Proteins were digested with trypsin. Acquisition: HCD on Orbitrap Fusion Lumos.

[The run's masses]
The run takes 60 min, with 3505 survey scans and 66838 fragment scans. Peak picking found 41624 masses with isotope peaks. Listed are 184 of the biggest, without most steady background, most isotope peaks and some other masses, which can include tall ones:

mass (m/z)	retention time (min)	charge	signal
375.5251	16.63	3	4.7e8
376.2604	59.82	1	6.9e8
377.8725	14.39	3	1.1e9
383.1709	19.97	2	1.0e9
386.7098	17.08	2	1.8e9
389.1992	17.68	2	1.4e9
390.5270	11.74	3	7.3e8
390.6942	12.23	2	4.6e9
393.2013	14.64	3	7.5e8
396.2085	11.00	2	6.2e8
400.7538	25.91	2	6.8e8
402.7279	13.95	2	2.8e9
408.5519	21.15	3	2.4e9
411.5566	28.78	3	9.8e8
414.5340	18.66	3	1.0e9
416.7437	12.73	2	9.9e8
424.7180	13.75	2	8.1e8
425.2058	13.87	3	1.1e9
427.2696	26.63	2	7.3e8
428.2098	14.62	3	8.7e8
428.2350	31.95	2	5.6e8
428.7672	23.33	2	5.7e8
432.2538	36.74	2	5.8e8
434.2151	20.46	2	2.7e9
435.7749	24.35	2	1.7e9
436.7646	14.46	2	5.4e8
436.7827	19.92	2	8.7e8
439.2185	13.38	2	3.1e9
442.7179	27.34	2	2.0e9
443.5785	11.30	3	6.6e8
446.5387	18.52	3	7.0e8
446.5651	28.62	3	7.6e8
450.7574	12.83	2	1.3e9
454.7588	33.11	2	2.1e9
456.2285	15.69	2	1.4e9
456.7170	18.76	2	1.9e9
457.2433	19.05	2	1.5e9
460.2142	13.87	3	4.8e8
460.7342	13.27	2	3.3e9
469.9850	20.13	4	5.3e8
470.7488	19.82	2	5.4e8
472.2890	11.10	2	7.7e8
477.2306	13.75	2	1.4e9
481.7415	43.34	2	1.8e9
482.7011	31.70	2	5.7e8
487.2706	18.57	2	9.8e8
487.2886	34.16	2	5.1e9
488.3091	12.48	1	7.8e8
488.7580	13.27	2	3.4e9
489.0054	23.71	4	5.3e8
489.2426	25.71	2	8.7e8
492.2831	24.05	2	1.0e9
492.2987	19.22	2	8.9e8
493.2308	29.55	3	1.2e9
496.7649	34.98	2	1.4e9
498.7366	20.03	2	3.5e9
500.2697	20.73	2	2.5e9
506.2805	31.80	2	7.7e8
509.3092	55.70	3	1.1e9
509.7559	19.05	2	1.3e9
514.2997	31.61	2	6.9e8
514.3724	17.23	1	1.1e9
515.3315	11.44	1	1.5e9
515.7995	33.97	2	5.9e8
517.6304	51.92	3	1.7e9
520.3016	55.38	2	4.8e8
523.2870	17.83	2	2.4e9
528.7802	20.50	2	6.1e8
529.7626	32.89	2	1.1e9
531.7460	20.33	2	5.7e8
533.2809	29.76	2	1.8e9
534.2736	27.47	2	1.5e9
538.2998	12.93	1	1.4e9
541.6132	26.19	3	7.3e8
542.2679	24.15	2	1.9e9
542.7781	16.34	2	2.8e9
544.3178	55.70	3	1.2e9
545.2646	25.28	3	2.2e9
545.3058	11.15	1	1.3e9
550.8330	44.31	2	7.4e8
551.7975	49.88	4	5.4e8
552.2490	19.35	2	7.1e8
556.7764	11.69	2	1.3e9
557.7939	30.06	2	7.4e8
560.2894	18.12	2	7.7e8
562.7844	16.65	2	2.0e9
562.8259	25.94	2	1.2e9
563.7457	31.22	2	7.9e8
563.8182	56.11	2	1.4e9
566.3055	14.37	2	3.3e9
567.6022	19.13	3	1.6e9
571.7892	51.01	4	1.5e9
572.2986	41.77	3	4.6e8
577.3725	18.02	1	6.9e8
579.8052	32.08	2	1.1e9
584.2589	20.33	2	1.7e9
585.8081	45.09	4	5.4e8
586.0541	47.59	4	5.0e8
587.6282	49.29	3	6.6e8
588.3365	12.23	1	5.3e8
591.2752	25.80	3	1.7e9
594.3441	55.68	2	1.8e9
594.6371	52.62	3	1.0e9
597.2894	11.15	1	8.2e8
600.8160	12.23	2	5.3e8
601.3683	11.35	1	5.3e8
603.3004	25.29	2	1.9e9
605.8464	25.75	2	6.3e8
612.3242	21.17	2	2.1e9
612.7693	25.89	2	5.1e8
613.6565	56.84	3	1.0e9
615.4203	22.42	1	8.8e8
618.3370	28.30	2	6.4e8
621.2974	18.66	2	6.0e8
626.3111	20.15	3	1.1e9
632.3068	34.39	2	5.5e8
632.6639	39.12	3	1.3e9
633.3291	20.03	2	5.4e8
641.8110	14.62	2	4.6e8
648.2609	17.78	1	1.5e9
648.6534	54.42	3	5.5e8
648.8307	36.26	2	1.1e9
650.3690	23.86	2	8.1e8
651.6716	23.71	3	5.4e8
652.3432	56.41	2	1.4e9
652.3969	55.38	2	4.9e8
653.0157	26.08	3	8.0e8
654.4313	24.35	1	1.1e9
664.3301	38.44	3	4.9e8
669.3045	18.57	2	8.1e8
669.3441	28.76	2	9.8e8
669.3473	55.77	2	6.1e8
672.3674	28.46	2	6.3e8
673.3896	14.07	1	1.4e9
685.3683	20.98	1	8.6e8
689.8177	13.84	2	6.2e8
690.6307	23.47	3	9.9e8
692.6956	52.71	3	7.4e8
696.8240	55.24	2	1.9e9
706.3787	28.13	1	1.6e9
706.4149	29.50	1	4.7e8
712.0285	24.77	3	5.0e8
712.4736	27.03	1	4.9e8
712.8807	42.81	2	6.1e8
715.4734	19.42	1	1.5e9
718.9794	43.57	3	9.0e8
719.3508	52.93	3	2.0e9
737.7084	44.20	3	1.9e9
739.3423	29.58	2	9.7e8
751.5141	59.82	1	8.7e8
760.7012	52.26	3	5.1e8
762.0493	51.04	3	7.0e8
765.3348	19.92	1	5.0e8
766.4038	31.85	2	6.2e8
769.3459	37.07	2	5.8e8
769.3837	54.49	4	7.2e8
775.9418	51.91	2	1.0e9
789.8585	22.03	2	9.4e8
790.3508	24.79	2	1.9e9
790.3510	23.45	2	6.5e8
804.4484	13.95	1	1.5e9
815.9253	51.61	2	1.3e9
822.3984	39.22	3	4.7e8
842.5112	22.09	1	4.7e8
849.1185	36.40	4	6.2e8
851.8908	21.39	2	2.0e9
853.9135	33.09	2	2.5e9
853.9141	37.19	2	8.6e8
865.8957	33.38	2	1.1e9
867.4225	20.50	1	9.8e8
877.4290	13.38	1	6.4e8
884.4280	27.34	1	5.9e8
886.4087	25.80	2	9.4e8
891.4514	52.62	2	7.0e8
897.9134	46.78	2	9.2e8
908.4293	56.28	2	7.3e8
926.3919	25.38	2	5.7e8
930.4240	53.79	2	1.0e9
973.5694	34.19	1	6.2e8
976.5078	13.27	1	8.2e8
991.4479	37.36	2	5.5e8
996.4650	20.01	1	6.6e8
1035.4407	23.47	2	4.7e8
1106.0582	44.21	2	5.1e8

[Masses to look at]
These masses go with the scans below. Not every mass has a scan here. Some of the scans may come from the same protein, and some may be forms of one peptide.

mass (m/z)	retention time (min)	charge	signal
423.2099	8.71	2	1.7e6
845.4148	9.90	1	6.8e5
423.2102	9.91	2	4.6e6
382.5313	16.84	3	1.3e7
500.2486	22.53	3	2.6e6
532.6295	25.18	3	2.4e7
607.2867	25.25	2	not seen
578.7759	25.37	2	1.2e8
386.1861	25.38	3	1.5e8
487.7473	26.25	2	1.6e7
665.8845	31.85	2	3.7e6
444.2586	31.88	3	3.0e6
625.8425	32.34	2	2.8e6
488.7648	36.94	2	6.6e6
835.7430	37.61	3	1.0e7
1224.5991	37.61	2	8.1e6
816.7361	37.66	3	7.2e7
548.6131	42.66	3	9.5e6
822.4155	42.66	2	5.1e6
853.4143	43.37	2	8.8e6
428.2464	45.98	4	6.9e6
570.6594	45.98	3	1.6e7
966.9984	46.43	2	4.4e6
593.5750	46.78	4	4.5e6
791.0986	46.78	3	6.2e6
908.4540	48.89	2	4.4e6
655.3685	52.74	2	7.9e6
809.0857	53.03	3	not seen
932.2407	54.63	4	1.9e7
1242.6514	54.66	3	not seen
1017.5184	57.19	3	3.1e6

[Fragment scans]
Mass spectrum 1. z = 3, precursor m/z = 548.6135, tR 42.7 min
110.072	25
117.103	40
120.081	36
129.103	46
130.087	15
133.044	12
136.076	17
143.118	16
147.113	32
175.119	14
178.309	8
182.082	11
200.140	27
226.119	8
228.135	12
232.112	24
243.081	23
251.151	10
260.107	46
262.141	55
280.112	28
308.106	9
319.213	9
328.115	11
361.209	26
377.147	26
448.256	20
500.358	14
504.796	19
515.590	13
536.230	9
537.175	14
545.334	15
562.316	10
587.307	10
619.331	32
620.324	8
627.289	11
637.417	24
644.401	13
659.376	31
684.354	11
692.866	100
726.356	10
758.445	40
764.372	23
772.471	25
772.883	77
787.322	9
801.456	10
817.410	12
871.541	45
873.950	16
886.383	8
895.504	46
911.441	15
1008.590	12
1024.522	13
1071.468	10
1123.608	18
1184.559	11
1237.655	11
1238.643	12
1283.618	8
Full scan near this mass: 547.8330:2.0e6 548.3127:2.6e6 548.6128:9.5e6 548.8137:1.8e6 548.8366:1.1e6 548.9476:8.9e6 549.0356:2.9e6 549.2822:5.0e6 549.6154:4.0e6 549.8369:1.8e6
Fragment assignments: 110.07 [H immonium]; 120.08 [F immonium]; 129.10 [y1-H2O]; 130.09 [y1-NH3]; 133.04 [C(cam) immonium]; 147.11 [y1]; 232.11 [a2]; 251.15 [internal LH]; 260.11 [b2]; 262.14 [y2]; 280.11 [internal C[Carbamidomethyl]F-CO]; 308.11 [internal C[Carbamidomethyl]F]; 361.21 [y3]; 377.15 [internal FND]; 448.26 [y8++]; 504.80 [y9++]; 515.59 [y13+++]; 537.18 [internal C[Carbamidomethyl]FND]; 545.33 [y5]; 562.32 [y10++]; 619.33 [y11++]; 659.38 [y6]; 684.35 [y12-NH3++]; 692.87 [y12++]; 758.45 [y7]; 764.37 [y13-NH3++]; 772.88 [y13++]; 886.38 [b7]; 895.50 [y8]; 1008.59 [y9]; 1123.61 [y10]; 1237.66 [y11]; 1283.62 [b11]
First choice: VC[Carbamidomethyl]FNDLHVNALVDK 99%

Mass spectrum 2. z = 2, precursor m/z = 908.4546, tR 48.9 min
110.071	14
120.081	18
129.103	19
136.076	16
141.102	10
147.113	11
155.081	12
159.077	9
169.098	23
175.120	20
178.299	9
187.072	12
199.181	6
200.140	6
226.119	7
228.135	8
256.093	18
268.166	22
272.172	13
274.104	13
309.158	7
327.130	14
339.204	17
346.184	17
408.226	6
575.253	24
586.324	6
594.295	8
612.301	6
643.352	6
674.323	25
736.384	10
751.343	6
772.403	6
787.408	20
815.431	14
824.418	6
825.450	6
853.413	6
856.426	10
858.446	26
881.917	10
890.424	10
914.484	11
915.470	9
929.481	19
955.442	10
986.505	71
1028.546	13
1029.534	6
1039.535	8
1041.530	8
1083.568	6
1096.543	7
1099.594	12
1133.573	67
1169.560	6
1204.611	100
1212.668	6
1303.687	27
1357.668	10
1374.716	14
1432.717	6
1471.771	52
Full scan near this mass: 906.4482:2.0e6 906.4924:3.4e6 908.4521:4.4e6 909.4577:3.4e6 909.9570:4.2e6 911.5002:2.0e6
Fragment assignments: 120.08 [F immonium]; 141.10 [internal AP-CO]; 159.08 [a2]; 169.10 [internal AP]; 175.12 [y1]; 187.07 [b2]; 256.09 [b3-H2O]; 268.17 [internal PAV]; 274.10 [b3]; 327.13 [b4-H2O]; 339.20 [internal APAV]; 346.18 [y3]; 575.25 [y6]; 594.30 [b7-H2O]; 612.30 [b7]; 674.32 [y7]; 736.38 [y16++]; 787.41 [y8]; 815.43 [y18++]; 858.45 [y9]; 929.48 [y10]; 986.51 [y11]; 1133.57 [y12]; 1204.61 [y13]; 1303.69 [y14]; 1374.72 [y15]; 1471.77 [y16]
First choice: GESAPAVAFGAAIVGGDNGR 99%

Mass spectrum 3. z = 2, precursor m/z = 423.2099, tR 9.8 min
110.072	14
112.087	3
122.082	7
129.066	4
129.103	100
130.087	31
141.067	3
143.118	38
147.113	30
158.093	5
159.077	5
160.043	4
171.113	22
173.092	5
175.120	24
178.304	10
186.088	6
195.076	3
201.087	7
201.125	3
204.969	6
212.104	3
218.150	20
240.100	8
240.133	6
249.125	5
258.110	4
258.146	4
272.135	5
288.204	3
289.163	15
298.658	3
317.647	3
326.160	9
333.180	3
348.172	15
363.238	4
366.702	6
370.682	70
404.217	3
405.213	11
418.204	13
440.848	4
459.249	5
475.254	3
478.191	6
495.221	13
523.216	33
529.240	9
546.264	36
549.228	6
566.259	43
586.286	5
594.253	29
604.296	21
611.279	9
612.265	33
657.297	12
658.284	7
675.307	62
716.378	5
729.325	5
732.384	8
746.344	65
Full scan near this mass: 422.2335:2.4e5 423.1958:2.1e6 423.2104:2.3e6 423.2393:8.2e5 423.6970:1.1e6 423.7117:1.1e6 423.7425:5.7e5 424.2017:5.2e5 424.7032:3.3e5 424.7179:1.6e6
Fragment assignments: 112.09 [R-NH3 immonium]; 143.12 [a2]; 158.09 [y1-NH3]; 171.11 [b2]; 175.12 [y1]; 272.14 [y2-NH3]; 289.16 [y2]; 418.20 [y3]; 529.24 [y4-NH3]; 546.26 [y4]; 657.30 [y5-H2O]; 658.28 [y5-NH3]; 675.31 [y5]; 746.34 [y6]
First choice: VAEQENR 99%

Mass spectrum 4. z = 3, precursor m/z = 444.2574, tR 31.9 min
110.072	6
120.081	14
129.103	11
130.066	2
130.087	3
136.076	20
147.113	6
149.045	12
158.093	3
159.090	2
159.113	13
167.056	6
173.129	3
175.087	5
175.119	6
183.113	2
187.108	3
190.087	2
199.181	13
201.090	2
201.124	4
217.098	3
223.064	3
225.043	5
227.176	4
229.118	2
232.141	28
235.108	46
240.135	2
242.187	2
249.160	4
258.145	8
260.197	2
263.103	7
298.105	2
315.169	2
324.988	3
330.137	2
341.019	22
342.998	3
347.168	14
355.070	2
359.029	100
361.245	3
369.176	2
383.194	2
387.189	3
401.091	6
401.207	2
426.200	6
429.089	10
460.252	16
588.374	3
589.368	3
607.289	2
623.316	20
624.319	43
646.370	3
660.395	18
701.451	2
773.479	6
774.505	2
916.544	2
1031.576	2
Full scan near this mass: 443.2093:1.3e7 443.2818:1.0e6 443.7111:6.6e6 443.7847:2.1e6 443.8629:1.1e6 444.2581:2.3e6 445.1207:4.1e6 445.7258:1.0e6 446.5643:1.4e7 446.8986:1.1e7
Fragment assignments: 129.10 [y1-H2O]; 130.09 [y1-NH3]; 147.11 [y1]; 159.11 [a2]; 187.11 [b2]; 588.37 [y5]; 701.45 [y6]; 916.54 [y8]; 1031.58 [y9]
First choice: SVLDSQLAEIKK 85%

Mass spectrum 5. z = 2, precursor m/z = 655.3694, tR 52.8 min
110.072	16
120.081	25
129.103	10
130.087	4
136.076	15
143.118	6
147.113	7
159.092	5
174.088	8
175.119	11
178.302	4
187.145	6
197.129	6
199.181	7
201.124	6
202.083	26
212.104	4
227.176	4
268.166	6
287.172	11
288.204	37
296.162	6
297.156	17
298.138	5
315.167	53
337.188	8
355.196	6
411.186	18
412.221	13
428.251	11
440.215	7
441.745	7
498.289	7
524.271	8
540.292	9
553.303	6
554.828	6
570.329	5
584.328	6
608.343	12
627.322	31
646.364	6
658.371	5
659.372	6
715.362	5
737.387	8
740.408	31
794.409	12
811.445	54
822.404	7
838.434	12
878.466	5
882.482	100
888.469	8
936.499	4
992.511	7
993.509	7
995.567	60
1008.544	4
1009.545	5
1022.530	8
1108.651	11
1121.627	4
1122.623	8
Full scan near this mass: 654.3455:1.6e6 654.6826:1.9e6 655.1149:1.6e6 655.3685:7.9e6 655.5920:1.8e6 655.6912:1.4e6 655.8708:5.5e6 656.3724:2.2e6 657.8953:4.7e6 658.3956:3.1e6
Fragment assignments: 110.07 [H immonium]; 174.09 [a2]; 175.12 [y1]; 199.18 [internal LL-CO]; 201.12 [internal SL]; 202.08 [b2]; 227.18 [internal LL]; 287.17 [a3]; 288.20 [y2]; 297.16 [b3-H2O]; 298.14 [b3-NH3]; 315.17 [b3]; 428.25 [b4]; 441.75 [y8++]; 498.29 [y9++]; 540.29 [y4]; 553.30 [b6-NH3]; 554.83 [y10++]; 570.33 [b6]; 627.32 [y5]; 646.36 [p-H2O++]; 740.41 [y6]; 811.45 [y7]; 882.48 [y8]; 995.57 [y9]; 1022.53 [b10]; 1108.65 [y10]
First choice: NSLLAALSHDLR 99%

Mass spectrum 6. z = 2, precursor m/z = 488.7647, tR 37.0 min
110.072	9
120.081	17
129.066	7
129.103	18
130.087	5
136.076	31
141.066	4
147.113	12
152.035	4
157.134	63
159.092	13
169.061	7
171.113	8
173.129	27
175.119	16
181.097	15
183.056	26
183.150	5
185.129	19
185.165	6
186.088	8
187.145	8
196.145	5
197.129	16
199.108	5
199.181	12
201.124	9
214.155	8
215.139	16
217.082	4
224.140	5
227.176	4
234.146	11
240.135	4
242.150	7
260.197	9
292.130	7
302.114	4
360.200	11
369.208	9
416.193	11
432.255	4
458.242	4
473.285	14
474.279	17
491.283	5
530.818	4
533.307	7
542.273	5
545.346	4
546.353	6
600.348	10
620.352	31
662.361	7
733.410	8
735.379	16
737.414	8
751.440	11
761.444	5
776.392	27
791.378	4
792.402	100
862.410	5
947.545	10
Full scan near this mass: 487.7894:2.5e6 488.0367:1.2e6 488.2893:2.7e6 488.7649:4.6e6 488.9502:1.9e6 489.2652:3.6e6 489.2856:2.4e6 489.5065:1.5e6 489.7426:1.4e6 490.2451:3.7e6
Fragment assignments: 120.08 [F immonium]; 157.13 [a2]; 175.12 [y1]; 185.13 [b2]; 214.16 [a3]; 224.14 [b3-H2O]; 242.15 [b3]; 360.20 [y3]; 473.29 [y4]; 620.35 [y5]; 735.38 [y6]; 792.40 [y7]
First choice: ALGDFINAR 99%

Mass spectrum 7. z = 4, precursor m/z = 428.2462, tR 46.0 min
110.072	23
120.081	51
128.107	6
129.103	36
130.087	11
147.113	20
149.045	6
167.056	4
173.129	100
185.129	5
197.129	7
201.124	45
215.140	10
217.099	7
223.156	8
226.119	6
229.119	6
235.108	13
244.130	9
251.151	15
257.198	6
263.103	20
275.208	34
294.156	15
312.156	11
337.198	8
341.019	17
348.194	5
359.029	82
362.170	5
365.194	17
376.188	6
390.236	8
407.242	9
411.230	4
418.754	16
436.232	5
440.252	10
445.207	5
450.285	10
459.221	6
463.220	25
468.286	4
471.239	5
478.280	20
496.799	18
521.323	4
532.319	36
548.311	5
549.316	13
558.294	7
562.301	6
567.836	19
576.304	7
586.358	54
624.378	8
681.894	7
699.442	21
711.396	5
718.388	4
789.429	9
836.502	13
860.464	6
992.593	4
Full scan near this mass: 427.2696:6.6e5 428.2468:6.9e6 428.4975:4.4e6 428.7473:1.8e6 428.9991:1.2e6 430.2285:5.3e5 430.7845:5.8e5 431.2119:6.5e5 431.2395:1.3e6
Fragment assignments: 110.07 [H immonium]; 120.08 [F immonium]; 129.10 [y1-H2O]; 130.09 [y1-NH3]; 147.11 [y1]; 173.13 [a2]; 185.13 [internal LA]; 197.13 [internal PV]; 201.12 [b2]; 223.16 [internal HL-CO]; 229.12 [internal DL]; 235.11 [internal FD-CO]; 244.13 [internal DK]; 251.15 [internal HL]; 257.20 [y2-H2O]; 263.10 [internal FD]; 275.21 [y2]; 294.16 [internal GVH]; 312.16 [internal PVD]; 348.19 [b3]; 362.17 [internal VFD]; 365.19 [internal AGVH]; 376.19 [internal FDL]; 390.24 [y3]; 407.24 [internal GVHL]; 418.75 [y7++]; 440.25 [internal PVDK]; 445.21 [b4-H2O]; 463.22 [b4]; 468.29 [y8++]; 496.80 [y9++]; 532.32 [y10++]; 548.31 [a5]; 558.29 [b5-H2O]; 567.84 [y11++]; 576.30 [b5]; 586.36 [y5]; 624.38 [y12++]; 681.89 [y13++]; 699.44 [y6]; 836.50 [y7]; 992.59 [y9]
First choice: TVFDLAAGVHLPVDKK 99%

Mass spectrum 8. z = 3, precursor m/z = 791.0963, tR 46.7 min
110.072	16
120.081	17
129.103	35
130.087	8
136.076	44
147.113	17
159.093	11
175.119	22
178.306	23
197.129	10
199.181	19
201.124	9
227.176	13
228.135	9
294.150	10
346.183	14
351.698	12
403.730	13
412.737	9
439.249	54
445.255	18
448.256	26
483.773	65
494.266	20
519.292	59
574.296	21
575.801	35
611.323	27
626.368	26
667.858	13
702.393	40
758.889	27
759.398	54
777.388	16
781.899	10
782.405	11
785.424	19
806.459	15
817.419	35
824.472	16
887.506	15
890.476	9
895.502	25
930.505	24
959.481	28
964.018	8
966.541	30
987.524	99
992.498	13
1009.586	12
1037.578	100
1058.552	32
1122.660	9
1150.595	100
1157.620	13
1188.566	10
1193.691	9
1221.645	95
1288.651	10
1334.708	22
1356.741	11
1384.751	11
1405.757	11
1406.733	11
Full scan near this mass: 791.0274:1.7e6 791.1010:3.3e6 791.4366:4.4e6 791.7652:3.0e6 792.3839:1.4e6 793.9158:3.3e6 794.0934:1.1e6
Fragment assignments: 136.08 [Y immonium]; 175.12 [y1]; 199.18 [internal II-CO]; 227.18 [internal II]; 228.14 [internal IN]; 346.18 [y3]; 351.70 [y6++]; 403.73 [b7-H2O++]; 412.74 [b7++]; 439.25 [b8-H2O++]; 445.26 [y4]; 448.26 [b8++]; 483.77 [b9++]; 494.27 [y9++]; 519.29 [b10++]; 574.30 [y5]; 575.80 [y10++]; 611.32 [y11++]; 626.37 [b5]; 667.86 [y12++]; 702.39 [y6]; 785.42 [p-NH3+++]; 806.46 [b7-H2O]; 817.42 [y7]; 824.47 [b7]; 895.50 [b8]; 930.51 [y8]; 964.02 [b18++]; 966.54 [b9]; 987.52 [y9]; 1009.59 [a10]; 1037.58 [b10]; 1150.60 [y10]; 1334.71 [y12]; 1384.75 [b13]; 1405.76 [y13]
First choice: RIINEPTAAALAYGLDKEVGNR 99%

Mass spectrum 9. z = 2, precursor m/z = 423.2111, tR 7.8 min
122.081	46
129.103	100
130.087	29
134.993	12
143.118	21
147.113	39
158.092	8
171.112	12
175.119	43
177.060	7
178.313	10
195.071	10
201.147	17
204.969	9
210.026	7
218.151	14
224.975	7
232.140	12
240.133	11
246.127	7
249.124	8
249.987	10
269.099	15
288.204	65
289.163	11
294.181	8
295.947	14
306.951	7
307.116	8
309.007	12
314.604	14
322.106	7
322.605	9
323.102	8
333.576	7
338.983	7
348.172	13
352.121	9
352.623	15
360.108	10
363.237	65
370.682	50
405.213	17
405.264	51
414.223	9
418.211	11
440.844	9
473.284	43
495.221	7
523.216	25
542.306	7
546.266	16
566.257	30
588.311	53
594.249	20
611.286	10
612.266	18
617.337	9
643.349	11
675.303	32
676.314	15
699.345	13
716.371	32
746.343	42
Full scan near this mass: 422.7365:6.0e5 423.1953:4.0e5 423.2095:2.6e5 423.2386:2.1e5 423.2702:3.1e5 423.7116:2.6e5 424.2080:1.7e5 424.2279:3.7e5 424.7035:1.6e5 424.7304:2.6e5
The same precursor as scan 3, but 2 min earlier. Recurring here: scan 3's b2, y1, y2, y3, y4, y5 and y6.
Fragment assignments: 143.12 [a2]; 158.09 [y1-NH3]; 171.11 [b2]; 175.12 [y1]; 289.16 [y2]; 418.21 [y3]; 546.27 [y4]; 675.30 [y5]; 746.34 [y6]
First choice: VAEQENR 99%

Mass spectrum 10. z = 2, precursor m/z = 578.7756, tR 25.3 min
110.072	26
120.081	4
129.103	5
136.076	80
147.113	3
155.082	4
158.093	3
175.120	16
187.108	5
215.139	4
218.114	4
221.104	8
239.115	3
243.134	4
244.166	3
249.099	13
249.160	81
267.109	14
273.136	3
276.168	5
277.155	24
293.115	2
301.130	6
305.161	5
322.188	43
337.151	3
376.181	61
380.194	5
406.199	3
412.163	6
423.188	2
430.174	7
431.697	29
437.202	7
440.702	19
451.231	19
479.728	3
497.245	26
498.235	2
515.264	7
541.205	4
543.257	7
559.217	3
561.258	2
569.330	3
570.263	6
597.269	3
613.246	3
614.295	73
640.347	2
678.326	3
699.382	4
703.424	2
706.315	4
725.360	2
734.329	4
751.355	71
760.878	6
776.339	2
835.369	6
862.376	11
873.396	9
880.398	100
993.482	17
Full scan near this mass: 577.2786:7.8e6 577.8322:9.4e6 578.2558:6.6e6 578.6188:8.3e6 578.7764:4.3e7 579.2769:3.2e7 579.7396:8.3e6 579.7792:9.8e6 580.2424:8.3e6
Fragment assignments: 110.07 [H immonium]; 120.08 [F immonium]; 136.08 [Y immonium]; 158.09 [y1-NH3]; 175.12 [y1]; 215.14 [internal LE-CO]; 239.12 [internal EH-CO]; 243.13 [internal LE]; 249.10 [internal EH-H2O]; 249.16 [a2]; 267.11 [internal EH]; 273.14 [internal HY-CO]; 277.16 [b2]; 293.12 [internal YE]; 301.13 [internal HY]; 305.16 [y2-NH3]; 322.19 [y2]; 376.18 [y5++]; 380.19 [internal LEH]; 406.20 [b3]; 412.16 [internal EHY-H2O]; 430.17 [internal EHY]; 431.70 [y6-H2O++]; 440.70 [y6++]; 451.23 [y3]; 497.25 [y7++]; 515.26 [a4]; 543.26 [b4]; 559.22 [internal EHYE]; 570.26 [p-NH3++]; 597.27 [y4-NH3]; 614.30 [y4]; 678.33 [a5]; 706.32 [b5]; 734.33 [y5-NH3]; 751.36 [y5]; 835.37 [b6]; 880.40 [y6]; 993.48 [y7]
First choice: YLEHYEFR 99%

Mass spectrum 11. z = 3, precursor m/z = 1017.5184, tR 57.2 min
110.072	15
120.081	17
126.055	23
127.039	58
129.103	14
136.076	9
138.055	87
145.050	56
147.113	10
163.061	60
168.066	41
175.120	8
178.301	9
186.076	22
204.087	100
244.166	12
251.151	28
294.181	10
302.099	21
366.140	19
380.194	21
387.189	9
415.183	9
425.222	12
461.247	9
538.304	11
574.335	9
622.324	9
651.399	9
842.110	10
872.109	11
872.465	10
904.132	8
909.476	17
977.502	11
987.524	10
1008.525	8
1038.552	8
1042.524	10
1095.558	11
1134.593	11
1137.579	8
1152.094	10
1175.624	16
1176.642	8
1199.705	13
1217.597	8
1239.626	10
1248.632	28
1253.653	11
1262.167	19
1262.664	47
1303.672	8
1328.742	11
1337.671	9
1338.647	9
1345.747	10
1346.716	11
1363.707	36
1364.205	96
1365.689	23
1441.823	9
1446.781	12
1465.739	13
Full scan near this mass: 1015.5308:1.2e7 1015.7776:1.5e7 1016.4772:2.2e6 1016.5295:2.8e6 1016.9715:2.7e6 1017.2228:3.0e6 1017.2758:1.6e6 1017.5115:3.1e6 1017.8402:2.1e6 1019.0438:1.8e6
Fragment assignments: 175.12 [y1]; 1008.53 [y19-NH3++]; 1175.62 [y11]; 1338.65 [b25++]; 1345.75 [y13]; 1365.69 [b26-NH3++]; 1446.78 [y14]
First choice: M[Oxidation]VDGQTITRQTDELTGLSSLVVLDSAER 45% / FTGANTLVVEGENGPTTINFDNAIIAAGSR via the M+1 peak 15%
More than one sequence is compatible with the scan.

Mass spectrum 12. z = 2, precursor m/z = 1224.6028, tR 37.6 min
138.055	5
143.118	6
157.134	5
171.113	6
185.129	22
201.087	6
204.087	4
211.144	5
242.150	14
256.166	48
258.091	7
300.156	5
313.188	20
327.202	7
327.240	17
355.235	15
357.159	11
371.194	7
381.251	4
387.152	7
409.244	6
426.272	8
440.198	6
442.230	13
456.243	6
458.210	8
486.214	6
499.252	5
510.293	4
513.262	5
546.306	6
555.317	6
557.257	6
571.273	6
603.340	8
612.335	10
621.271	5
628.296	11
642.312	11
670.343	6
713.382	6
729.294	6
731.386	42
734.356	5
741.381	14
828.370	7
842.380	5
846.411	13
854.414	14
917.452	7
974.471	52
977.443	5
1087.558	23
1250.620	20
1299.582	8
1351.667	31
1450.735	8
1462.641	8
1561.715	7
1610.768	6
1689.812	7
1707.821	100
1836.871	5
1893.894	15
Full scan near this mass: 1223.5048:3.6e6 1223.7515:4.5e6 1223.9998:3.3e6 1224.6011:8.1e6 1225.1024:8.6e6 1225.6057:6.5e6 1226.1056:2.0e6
Fragment assignments: 143.12 [internal AV-CO]; 157.13 [a2]; 171.11 [internal AV]; 185.13 [b2]; 201.09 [internal AE]; 242.15 [internal AAV]; 256.17 [b3]; 258.09 [internal PC[Carbamidomethyl]]; 300.16 [internal VAE]; 313.19 [internal AAVA]; 327.24 [a4]; 355.24 [b4]; 357.16 [internal PC[Carbamidomethyl]V]; 371.19 [internal AVAE]; 387.15 [internal AEGE]; 409.24 [y3]; 426.27 [b5]; 458.21 [internal PC[Carbamidomethyl]VT]; 546.31 [y4]; 555.32 [b6]; 612.34 [b7]; 621.27 [internal PC[Carbamidomethyl]VTY]; 713.38 [a8]; 731.39 [y7]; 734.36 [internal PC[Carbamidomethyl]VTYI]; 741.38 [b8]; 846.41 [y8]; 854.41 [y16++]; 917.45 [y9]; 974.47 [y10]; 1087.56 [y11]; 1250.62 [y12]; 1351.67 [y13]; 1450.74 [y14]; 1610.77 [y15]; 1689.81 [y16-H2O]; 1707.82 [y16]; 1836.87 [y17]; 1893.89 [y18]
First choice: IAAVAEGEPC[Carbamidomethyl]VTYIGADGAGHYVK 99%

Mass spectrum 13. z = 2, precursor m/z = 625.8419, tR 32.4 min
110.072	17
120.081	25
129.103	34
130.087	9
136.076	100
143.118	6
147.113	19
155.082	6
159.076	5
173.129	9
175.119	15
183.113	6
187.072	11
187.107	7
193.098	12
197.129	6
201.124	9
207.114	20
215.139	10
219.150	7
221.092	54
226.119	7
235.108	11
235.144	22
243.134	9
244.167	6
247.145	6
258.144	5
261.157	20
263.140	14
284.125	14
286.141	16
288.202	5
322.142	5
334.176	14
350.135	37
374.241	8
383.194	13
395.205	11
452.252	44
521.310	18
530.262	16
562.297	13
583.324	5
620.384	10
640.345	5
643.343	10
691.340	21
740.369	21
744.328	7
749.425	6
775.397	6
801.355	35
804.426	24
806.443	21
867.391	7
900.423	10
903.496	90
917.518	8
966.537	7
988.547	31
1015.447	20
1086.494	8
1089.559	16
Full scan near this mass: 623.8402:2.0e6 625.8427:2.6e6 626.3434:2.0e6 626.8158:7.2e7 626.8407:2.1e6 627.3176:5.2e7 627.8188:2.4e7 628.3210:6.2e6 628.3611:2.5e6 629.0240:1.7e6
Fragment assignments: 136.08 [Y immonium]; 175.12 [y1]; 235.14 [a2]; 263.14 [b2]; 334.18 [b3]; 562.30 [y5]; 691.34 [y6]; 804.43 [y7]; 988.55 [y9]
First choice: YVALLQ[Deamidated]GTQTR 98%

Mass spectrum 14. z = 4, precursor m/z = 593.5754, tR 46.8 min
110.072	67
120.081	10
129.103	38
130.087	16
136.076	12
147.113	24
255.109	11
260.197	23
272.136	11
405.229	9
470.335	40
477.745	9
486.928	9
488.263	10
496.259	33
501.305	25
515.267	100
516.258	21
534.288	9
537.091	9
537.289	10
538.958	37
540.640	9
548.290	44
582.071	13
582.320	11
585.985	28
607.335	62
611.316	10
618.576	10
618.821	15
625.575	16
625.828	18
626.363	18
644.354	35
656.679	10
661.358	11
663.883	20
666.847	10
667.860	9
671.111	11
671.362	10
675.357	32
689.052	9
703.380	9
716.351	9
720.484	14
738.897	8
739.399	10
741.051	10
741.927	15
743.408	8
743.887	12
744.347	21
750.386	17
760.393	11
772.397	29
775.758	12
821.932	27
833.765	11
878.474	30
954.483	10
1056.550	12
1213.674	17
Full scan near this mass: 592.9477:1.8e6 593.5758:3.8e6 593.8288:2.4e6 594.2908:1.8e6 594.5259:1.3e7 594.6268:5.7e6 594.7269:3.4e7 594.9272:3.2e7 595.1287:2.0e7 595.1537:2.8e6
Same neutral mass as scan 8, at another charge and at about the same time. Shared peaks include that scan's b5, y11++ and y12++.
Fragment assignments: 136.08 [Y immonium]; 272.14 [y2-NH3]; 611.32 [y11++]; 626.36 [b5]; 667.86 [y12++]; 703.38 [y13++]; 738.90 [y14++]; 739.40 [y14++ isotope]; 878.47 [b8-NH3]
First choice: RIINEPTAAALAYGLDKEVGNR 60%

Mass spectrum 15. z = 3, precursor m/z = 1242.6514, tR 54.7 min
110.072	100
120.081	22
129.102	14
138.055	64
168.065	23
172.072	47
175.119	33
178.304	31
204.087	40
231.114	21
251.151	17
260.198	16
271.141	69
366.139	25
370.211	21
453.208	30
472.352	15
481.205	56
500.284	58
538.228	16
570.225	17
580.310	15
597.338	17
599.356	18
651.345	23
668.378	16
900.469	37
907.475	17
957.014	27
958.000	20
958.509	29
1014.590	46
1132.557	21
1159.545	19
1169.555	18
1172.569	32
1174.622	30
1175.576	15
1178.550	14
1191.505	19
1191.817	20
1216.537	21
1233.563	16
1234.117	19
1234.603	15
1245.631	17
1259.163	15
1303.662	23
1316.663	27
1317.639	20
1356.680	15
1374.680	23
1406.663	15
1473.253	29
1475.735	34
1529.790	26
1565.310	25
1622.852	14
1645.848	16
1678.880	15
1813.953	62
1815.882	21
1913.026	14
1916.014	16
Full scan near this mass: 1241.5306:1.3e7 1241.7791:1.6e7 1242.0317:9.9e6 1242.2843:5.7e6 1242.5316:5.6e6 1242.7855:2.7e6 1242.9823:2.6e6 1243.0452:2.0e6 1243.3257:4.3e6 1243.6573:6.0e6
Fragment assignments: none
First choice: not identified

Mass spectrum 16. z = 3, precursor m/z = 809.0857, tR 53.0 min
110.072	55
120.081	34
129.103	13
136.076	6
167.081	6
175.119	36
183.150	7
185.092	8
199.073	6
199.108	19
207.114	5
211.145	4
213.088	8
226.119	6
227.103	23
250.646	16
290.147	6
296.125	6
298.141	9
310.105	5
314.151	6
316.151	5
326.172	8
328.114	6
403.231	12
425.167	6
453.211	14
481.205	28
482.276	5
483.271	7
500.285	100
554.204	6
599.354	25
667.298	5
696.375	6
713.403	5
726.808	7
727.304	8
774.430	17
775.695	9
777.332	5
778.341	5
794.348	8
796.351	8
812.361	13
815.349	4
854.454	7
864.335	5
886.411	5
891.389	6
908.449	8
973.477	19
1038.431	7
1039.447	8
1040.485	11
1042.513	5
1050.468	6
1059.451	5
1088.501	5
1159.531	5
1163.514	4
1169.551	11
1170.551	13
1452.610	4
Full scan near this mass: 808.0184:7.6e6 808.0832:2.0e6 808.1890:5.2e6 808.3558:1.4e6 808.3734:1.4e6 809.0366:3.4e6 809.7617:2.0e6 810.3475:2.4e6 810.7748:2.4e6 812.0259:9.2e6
Fragment assignments: 120.08 [F immonium]; 175.12 [y1]; 854.45 [b8]; 973.48 [y8]; 1088.50 [y9]; 1159.53 [y10]
First choice: GRNEGVLQLALNADPQFEEAPR via the M+1 peak 60%

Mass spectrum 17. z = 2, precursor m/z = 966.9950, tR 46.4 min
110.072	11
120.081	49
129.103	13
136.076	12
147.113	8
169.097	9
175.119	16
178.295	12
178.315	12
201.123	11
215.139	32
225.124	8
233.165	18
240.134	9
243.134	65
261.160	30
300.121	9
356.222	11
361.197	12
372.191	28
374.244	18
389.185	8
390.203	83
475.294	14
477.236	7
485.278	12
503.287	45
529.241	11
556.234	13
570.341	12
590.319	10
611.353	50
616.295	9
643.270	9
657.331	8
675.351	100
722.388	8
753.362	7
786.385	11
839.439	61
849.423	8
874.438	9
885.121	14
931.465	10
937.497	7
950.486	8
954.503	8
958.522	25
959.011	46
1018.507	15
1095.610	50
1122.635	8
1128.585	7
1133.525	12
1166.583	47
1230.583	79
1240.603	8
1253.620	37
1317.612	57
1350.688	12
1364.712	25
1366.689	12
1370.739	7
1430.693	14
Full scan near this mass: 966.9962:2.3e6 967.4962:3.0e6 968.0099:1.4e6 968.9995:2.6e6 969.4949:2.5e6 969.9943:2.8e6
Fragment assignments: 120.08 [F immonium]; 129.10 [y1-H2O]; 147.11 [y1]; 201.12 [internal LS]; 215.14 [a2]; 225.12 [b2-H2O]; 233.17 [internal IF-CO]; 243.13 [b2]; 261.16 [internal IF]; 300.12 [internal SPD]; 372.19 [b3-H2O]; 374.24 [y3]; 390.20 [b3]; 475.29 [a4]; 485.28 [b4-H2O]; 503.29 [b4]; 529.24 [internal PGM[Oxidation]QV]; 556.23 [internal PDSGAQ]; 611.35 [y6-CH4SO]; 675.35 [y6]; 786.39 [y7-NH3]; 874.44 [y8]; 931.47 [y9]; 954.50 [y10-CH4SO]; 1018.51 [y10]; 1133.53 [y11]; 1166.58 [y12-CH4SO]; 1230.58 [y12]; 1240.60 [b12-H2O]; 1253.62 [y13-CH4SO]; 1317.61 [y13]; 1366.69 [y14-CH4SO]; 1430.69 [y14]
First choice: EIFLLSPDSGAQPGM[Oxidation]QVK 98%

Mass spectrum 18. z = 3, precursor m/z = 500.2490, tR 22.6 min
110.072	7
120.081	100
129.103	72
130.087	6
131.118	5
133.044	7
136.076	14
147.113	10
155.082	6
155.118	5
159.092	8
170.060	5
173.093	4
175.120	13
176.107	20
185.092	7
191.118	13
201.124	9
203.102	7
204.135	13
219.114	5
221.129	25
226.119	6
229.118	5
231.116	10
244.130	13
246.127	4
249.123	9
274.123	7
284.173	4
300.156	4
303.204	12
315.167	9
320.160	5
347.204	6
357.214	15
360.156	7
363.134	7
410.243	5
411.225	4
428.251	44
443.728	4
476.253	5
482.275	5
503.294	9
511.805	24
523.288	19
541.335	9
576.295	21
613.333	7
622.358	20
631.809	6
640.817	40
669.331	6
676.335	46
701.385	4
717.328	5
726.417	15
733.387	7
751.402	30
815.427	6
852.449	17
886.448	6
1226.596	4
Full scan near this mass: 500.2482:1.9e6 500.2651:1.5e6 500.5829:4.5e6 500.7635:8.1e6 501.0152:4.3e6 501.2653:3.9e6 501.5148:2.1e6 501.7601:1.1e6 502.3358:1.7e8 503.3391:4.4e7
Fragment assignments: none
First choice: unidentified

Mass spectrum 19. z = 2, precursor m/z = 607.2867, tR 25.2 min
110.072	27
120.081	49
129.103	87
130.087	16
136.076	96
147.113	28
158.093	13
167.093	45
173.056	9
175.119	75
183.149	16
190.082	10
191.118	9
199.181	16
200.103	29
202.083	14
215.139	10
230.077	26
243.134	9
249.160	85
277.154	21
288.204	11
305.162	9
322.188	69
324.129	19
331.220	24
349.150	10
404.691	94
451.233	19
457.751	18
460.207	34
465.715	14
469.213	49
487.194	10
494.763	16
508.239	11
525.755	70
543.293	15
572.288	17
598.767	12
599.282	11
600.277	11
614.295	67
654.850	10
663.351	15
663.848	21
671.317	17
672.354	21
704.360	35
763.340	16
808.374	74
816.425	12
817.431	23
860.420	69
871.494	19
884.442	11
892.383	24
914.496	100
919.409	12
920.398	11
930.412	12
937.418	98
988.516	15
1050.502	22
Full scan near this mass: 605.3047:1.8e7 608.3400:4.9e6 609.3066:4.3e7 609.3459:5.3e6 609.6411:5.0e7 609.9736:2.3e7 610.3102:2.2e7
Relative to scan 10, this peptide measures about 57.02 Da heavier. Shared peaks include that scan's b2, y1, y2, y3 and y4. Moved by the same mass, divided by the ion's charge: that scan's b4 to 600.28, b5 to 763.34, b6 to 892.38, y5 to 808.37, y5++ to 404.69.
Fragment assignments: 110.07 [H immonium]; 120.08 [F immonium]; 136.08 [Y immonium]; 158.09 [y1-NH3]; 175.12 [y1]; 215.14 [internal LE-CO]; 243.13 [internal LE]; 249.16 [a2]; 277.15 [b2]; 305.16 [y2-NH3]; 322.19 [y2]; 324.13 [internal EH[Carbamidomethyl]]; 404.69 [y5++]; 451.23 [y3]; 460.21 [y6-H2O++]; 469.21 [y6++]; 487.19 [internal EH[Carbamidomethyl]Y]; 525.76 [y7++]; 598.77 [p-NH3++]; 600.28 [b4]; 614.30 [y4]; 763.34 [b5]; 808.37 [y5]; 892.38 [b6]; 919.41 [y6-H2O]; 920.40 [y6-NH3]; 937.42 [y6]; 1050.50 [y7]
First choice: YLEH[Carbamidomethyl]YEFR 75%

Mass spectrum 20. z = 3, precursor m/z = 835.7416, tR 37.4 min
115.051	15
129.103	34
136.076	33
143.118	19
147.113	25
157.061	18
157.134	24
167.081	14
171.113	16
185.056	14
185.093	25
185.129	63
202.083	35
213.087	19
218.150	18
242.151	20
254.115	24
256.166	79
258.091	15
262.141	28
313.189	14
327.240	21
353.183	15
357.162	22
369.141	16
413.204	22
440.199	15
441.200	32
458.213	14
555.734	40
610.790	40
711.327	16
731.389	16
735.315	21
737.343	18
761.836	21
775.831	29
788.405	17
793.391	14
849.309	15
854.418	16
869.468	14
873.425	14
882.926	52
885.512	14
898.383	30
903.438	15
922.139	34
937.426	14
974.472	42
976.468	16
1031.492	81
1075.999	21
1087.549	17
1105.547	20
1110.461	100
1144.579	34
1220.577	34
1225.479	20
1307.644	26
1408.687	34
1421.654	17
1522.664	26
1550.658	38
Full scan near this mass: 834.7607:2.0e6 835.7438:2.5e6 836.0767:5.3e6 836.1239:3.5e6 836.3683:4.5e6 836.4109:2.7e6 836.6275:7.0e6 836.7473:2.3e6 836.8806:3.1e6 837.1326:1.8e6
Compared with scan 12, the neutral mass is about 57.01 Da heavier. Recurring here: scan 12's b2 and b3. Shifted by that mass: scan 12's y7 to 788.41, y8 to 903.44, y9 to 974.47, y10 to 1031.49, y11 to 1144.58.
Fragment assignments: 129.10 [y1-H2O]; 136.08 [Y immonium]; 147.11 [y1]; 157.13 [a2]; 185.13 [b2]; 242.15 [internal AAV]; 256.17 [b3]; 313.19 [internal AAVA]; 357.16 [internal PC[Carbamidomethyl]V]; 731.39 [y6]; 788.41 [y7]; 882.93 [y16++]; 903.44 [y8]; 974.47 [y9]; 1031.49 [y10]; 1076.00 [y20++]; 1144.58 [y11]; 1307.64 [y12]; 1408.69 [y13]
First choice: IAAVAEGEPC[Carbamidomethyl]VTYIGADGAGH[Carbamidomethyl]YVK 60% / IAAVAEGEPC[Carbamidomethyl]VTYIGAD[Carbamidomethyl]GAGHYVK 10%
These differ only in where the modification sits.

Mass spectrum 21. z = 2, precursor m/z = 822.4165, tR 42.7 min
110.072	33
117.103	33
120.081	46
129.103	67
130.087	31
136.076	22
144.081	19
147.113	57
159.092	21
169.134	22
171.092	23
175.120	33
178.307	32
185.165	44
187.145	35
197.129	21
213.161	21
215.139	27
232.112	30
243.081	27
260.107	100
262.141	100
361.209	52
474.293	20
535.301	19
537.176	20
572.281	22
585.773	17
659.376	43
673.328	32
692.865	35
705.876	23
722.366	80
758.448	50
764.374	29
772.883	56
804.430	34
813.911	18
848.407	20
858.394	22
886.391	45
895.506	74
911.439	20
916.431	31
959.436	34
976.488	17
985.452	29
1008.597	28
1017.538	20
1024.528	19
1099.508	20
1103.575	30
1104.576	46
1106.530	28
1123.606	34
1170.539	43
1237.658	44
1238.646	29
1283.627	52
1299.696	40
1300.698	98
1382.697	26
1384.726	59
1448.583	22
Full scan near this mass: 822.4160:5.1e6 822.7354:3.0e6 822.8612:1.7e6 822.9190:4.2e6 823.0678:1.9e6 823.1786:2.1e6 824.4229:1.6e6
Same neutral mass as scan 1, at another charge and at about the same time. Recurring here: that scan's y6, y7, y8, y9, y10, y11, y12++ and y13++.
Fragment assignments: 110.07 [H immonium]; 120.08 [F immonium]; 129.10 [y1-H2O]; 130.09 [y1-NH3]; 147.11 [y1]; 185.17 [internal LV-CO]; 213.16 [internal LV]; 232.11 [a2]; 260.11 [b2]; 262.14 [y2]; 361.21 [y3]; 474.29 [y4]; 537.18 [internal C[Carbamidomethyl]FND]; 585.77 [b10++]; 659.38 [y6]; 692.87 [y12++]; 758.45 [y7]; 764.37 [y13-NH3++]; 772.88 [y13++]; 813.91 [p-NH3++]; 858.39 [a7]; 886.39 [b7]; 895.51 [y8]; 985.45 [b8]; 1008.60 [y9]; 1099.51 [b9]; 1123.61 [y10]; 1170.54 [b10]; 1237.66 [y11]; 1283.63 [b11]; 1382.70 [b12]; 1384.73 [y12]
First choice: VC[Carbamidomethyl]FNDLHVNALVDK 99%

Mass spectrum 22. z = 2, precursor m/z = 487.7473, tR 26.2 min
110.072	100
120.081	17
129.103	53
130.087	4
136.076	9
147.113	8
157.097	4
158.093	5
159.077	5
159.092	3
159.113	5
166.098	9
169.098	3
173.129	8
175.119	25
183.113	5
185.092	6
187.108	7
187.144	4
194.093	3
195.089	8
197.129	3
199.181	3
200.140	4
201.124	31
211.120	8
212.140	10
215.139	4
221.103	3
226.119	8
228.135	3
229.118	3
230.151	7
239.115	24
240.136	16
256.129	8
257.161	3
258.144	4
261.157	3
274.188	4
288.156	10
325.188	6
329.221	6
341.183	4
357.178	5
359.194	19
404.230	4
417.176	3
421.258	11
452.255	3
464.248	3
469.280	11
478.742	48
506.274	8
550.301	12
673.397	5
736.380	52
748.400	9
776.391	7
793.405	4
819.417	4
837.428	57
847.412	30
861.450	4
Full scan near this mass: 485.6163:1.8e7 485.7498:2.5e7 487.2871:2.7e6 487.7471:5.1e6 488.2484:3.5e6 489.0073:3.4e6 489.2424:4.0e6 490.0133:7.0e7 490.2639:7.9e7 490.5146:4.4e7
Fragment assignments: 110.07 [H immonium]; 120.08 [F immonium]; 158.09 [y1-NH3]; 159.09 [W immonium]; 175.12 [y1]; 211.12 [a2]; 221.10 [b2-H2O]; 239.12 [b2]; 257.16 [y2-NH3]; 274.19 [y2]; 404.23 [y3-NH3]; 417.18 [internal TWE]; 421.26 [y3]; 478.74 [p-H2O++]; 550.30 [y4]; 736.38 [y5]; 819.42 [y6-H2O]; 837.43 [y6]
First choice: HTWEFVR 99%

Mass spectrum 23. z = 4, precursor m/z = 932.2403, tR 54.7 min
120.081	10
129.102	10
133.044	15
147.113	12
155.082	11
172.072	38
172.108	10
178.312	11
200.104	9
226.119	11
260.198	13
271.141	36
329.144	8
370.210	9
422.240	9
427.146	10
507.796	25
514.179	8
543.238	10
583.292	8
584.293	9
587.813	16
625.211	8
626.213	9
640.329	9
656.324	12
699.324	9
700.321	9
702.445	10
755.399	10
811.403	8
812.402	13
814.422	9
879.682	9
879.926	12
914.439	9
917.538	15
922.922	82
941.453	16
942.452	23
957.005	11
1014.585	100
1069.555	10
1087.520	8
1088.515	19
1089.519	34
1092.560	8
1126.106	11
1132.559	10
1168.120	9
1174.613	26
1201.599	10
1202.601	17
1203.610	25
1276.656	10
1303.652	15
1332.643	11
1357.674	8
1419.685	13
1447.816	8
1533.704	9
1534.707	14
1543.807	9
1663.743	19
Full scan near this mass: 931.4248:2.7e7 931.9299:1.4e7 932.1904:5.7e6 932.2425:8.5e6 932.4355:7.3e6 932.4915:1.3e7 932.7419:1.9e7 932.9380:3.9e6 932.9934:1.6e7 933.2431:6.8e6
Fragment assignments: none
First choice: none found

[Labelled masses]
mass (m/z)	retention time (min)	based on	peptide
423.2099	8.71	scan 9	VAEQENR
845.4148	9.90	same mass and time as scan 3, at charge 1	VAEQENR
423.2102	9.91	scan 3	VAEQENR
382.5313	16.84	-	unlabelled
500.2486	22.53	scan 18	unlabelled
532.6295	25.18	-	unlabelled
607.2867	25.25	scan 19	YLEH[Carbamidomethyl]YEFR (uncertain)
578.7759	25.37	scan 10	YLEHYEFR
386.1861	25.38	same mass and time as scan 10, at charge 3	YLEHYEFR
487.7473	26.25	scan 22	HTWEFVR
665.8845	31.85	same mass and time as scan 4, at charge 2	SVLDSQLAEIKK
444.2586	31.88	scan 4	SVLDSQLAEIKK
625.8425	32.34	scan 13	YVALLQ[Deamidated]GTQTR
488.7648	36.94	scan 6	ALGDFINAR
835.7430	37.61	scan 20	IAAVAEGEPC[Carbamidomethyl]VTYIGADGAGH[Carbamidomethyl]YVK (uncertain)
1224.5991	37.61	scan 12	IAAVAEGEPC[Carbamidomethyl]VTYIGADGAGHYVK
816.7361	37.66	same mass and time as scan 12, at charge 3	IAAVAEGEPC[Carbamidomethyl]VTYIGADGAGHYVK
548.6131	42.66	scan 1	VC[Carbamidomethyl]FNDLHVNALVDK
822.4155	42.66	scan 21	VC[Carbamidomethyl]FNDLHVNALVDK
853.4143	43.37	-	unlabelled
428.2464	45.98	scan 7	TVFDLAAGVHLPVDKK
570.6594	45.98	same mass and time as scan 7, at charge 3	TVFDLAAGVHLPVDKK
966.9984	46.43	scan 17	EIFLLSPDSGAQPGM[Oxidation]QVK
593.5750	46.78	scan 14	RIINEPTAAALAYGLDKEVGNR (uncertain)
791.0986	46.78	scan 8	RIINEPTAAALAYGLDKEVGNR
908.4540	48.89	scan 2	GESAPAVAFGAAIVGGDNGR
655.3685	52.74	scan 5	NSLLAALSHDLR
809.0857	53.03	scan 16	GRNEGVLQLALNADPQFEEAPR via the M+1 peak (uncertain)
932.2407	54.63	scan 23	unlabelled
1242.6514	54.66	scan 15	unlabelled
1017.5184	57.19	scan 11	M[Oxidation]VDGQTITRQTDELTGLSSLVVLDSAER (only a guess)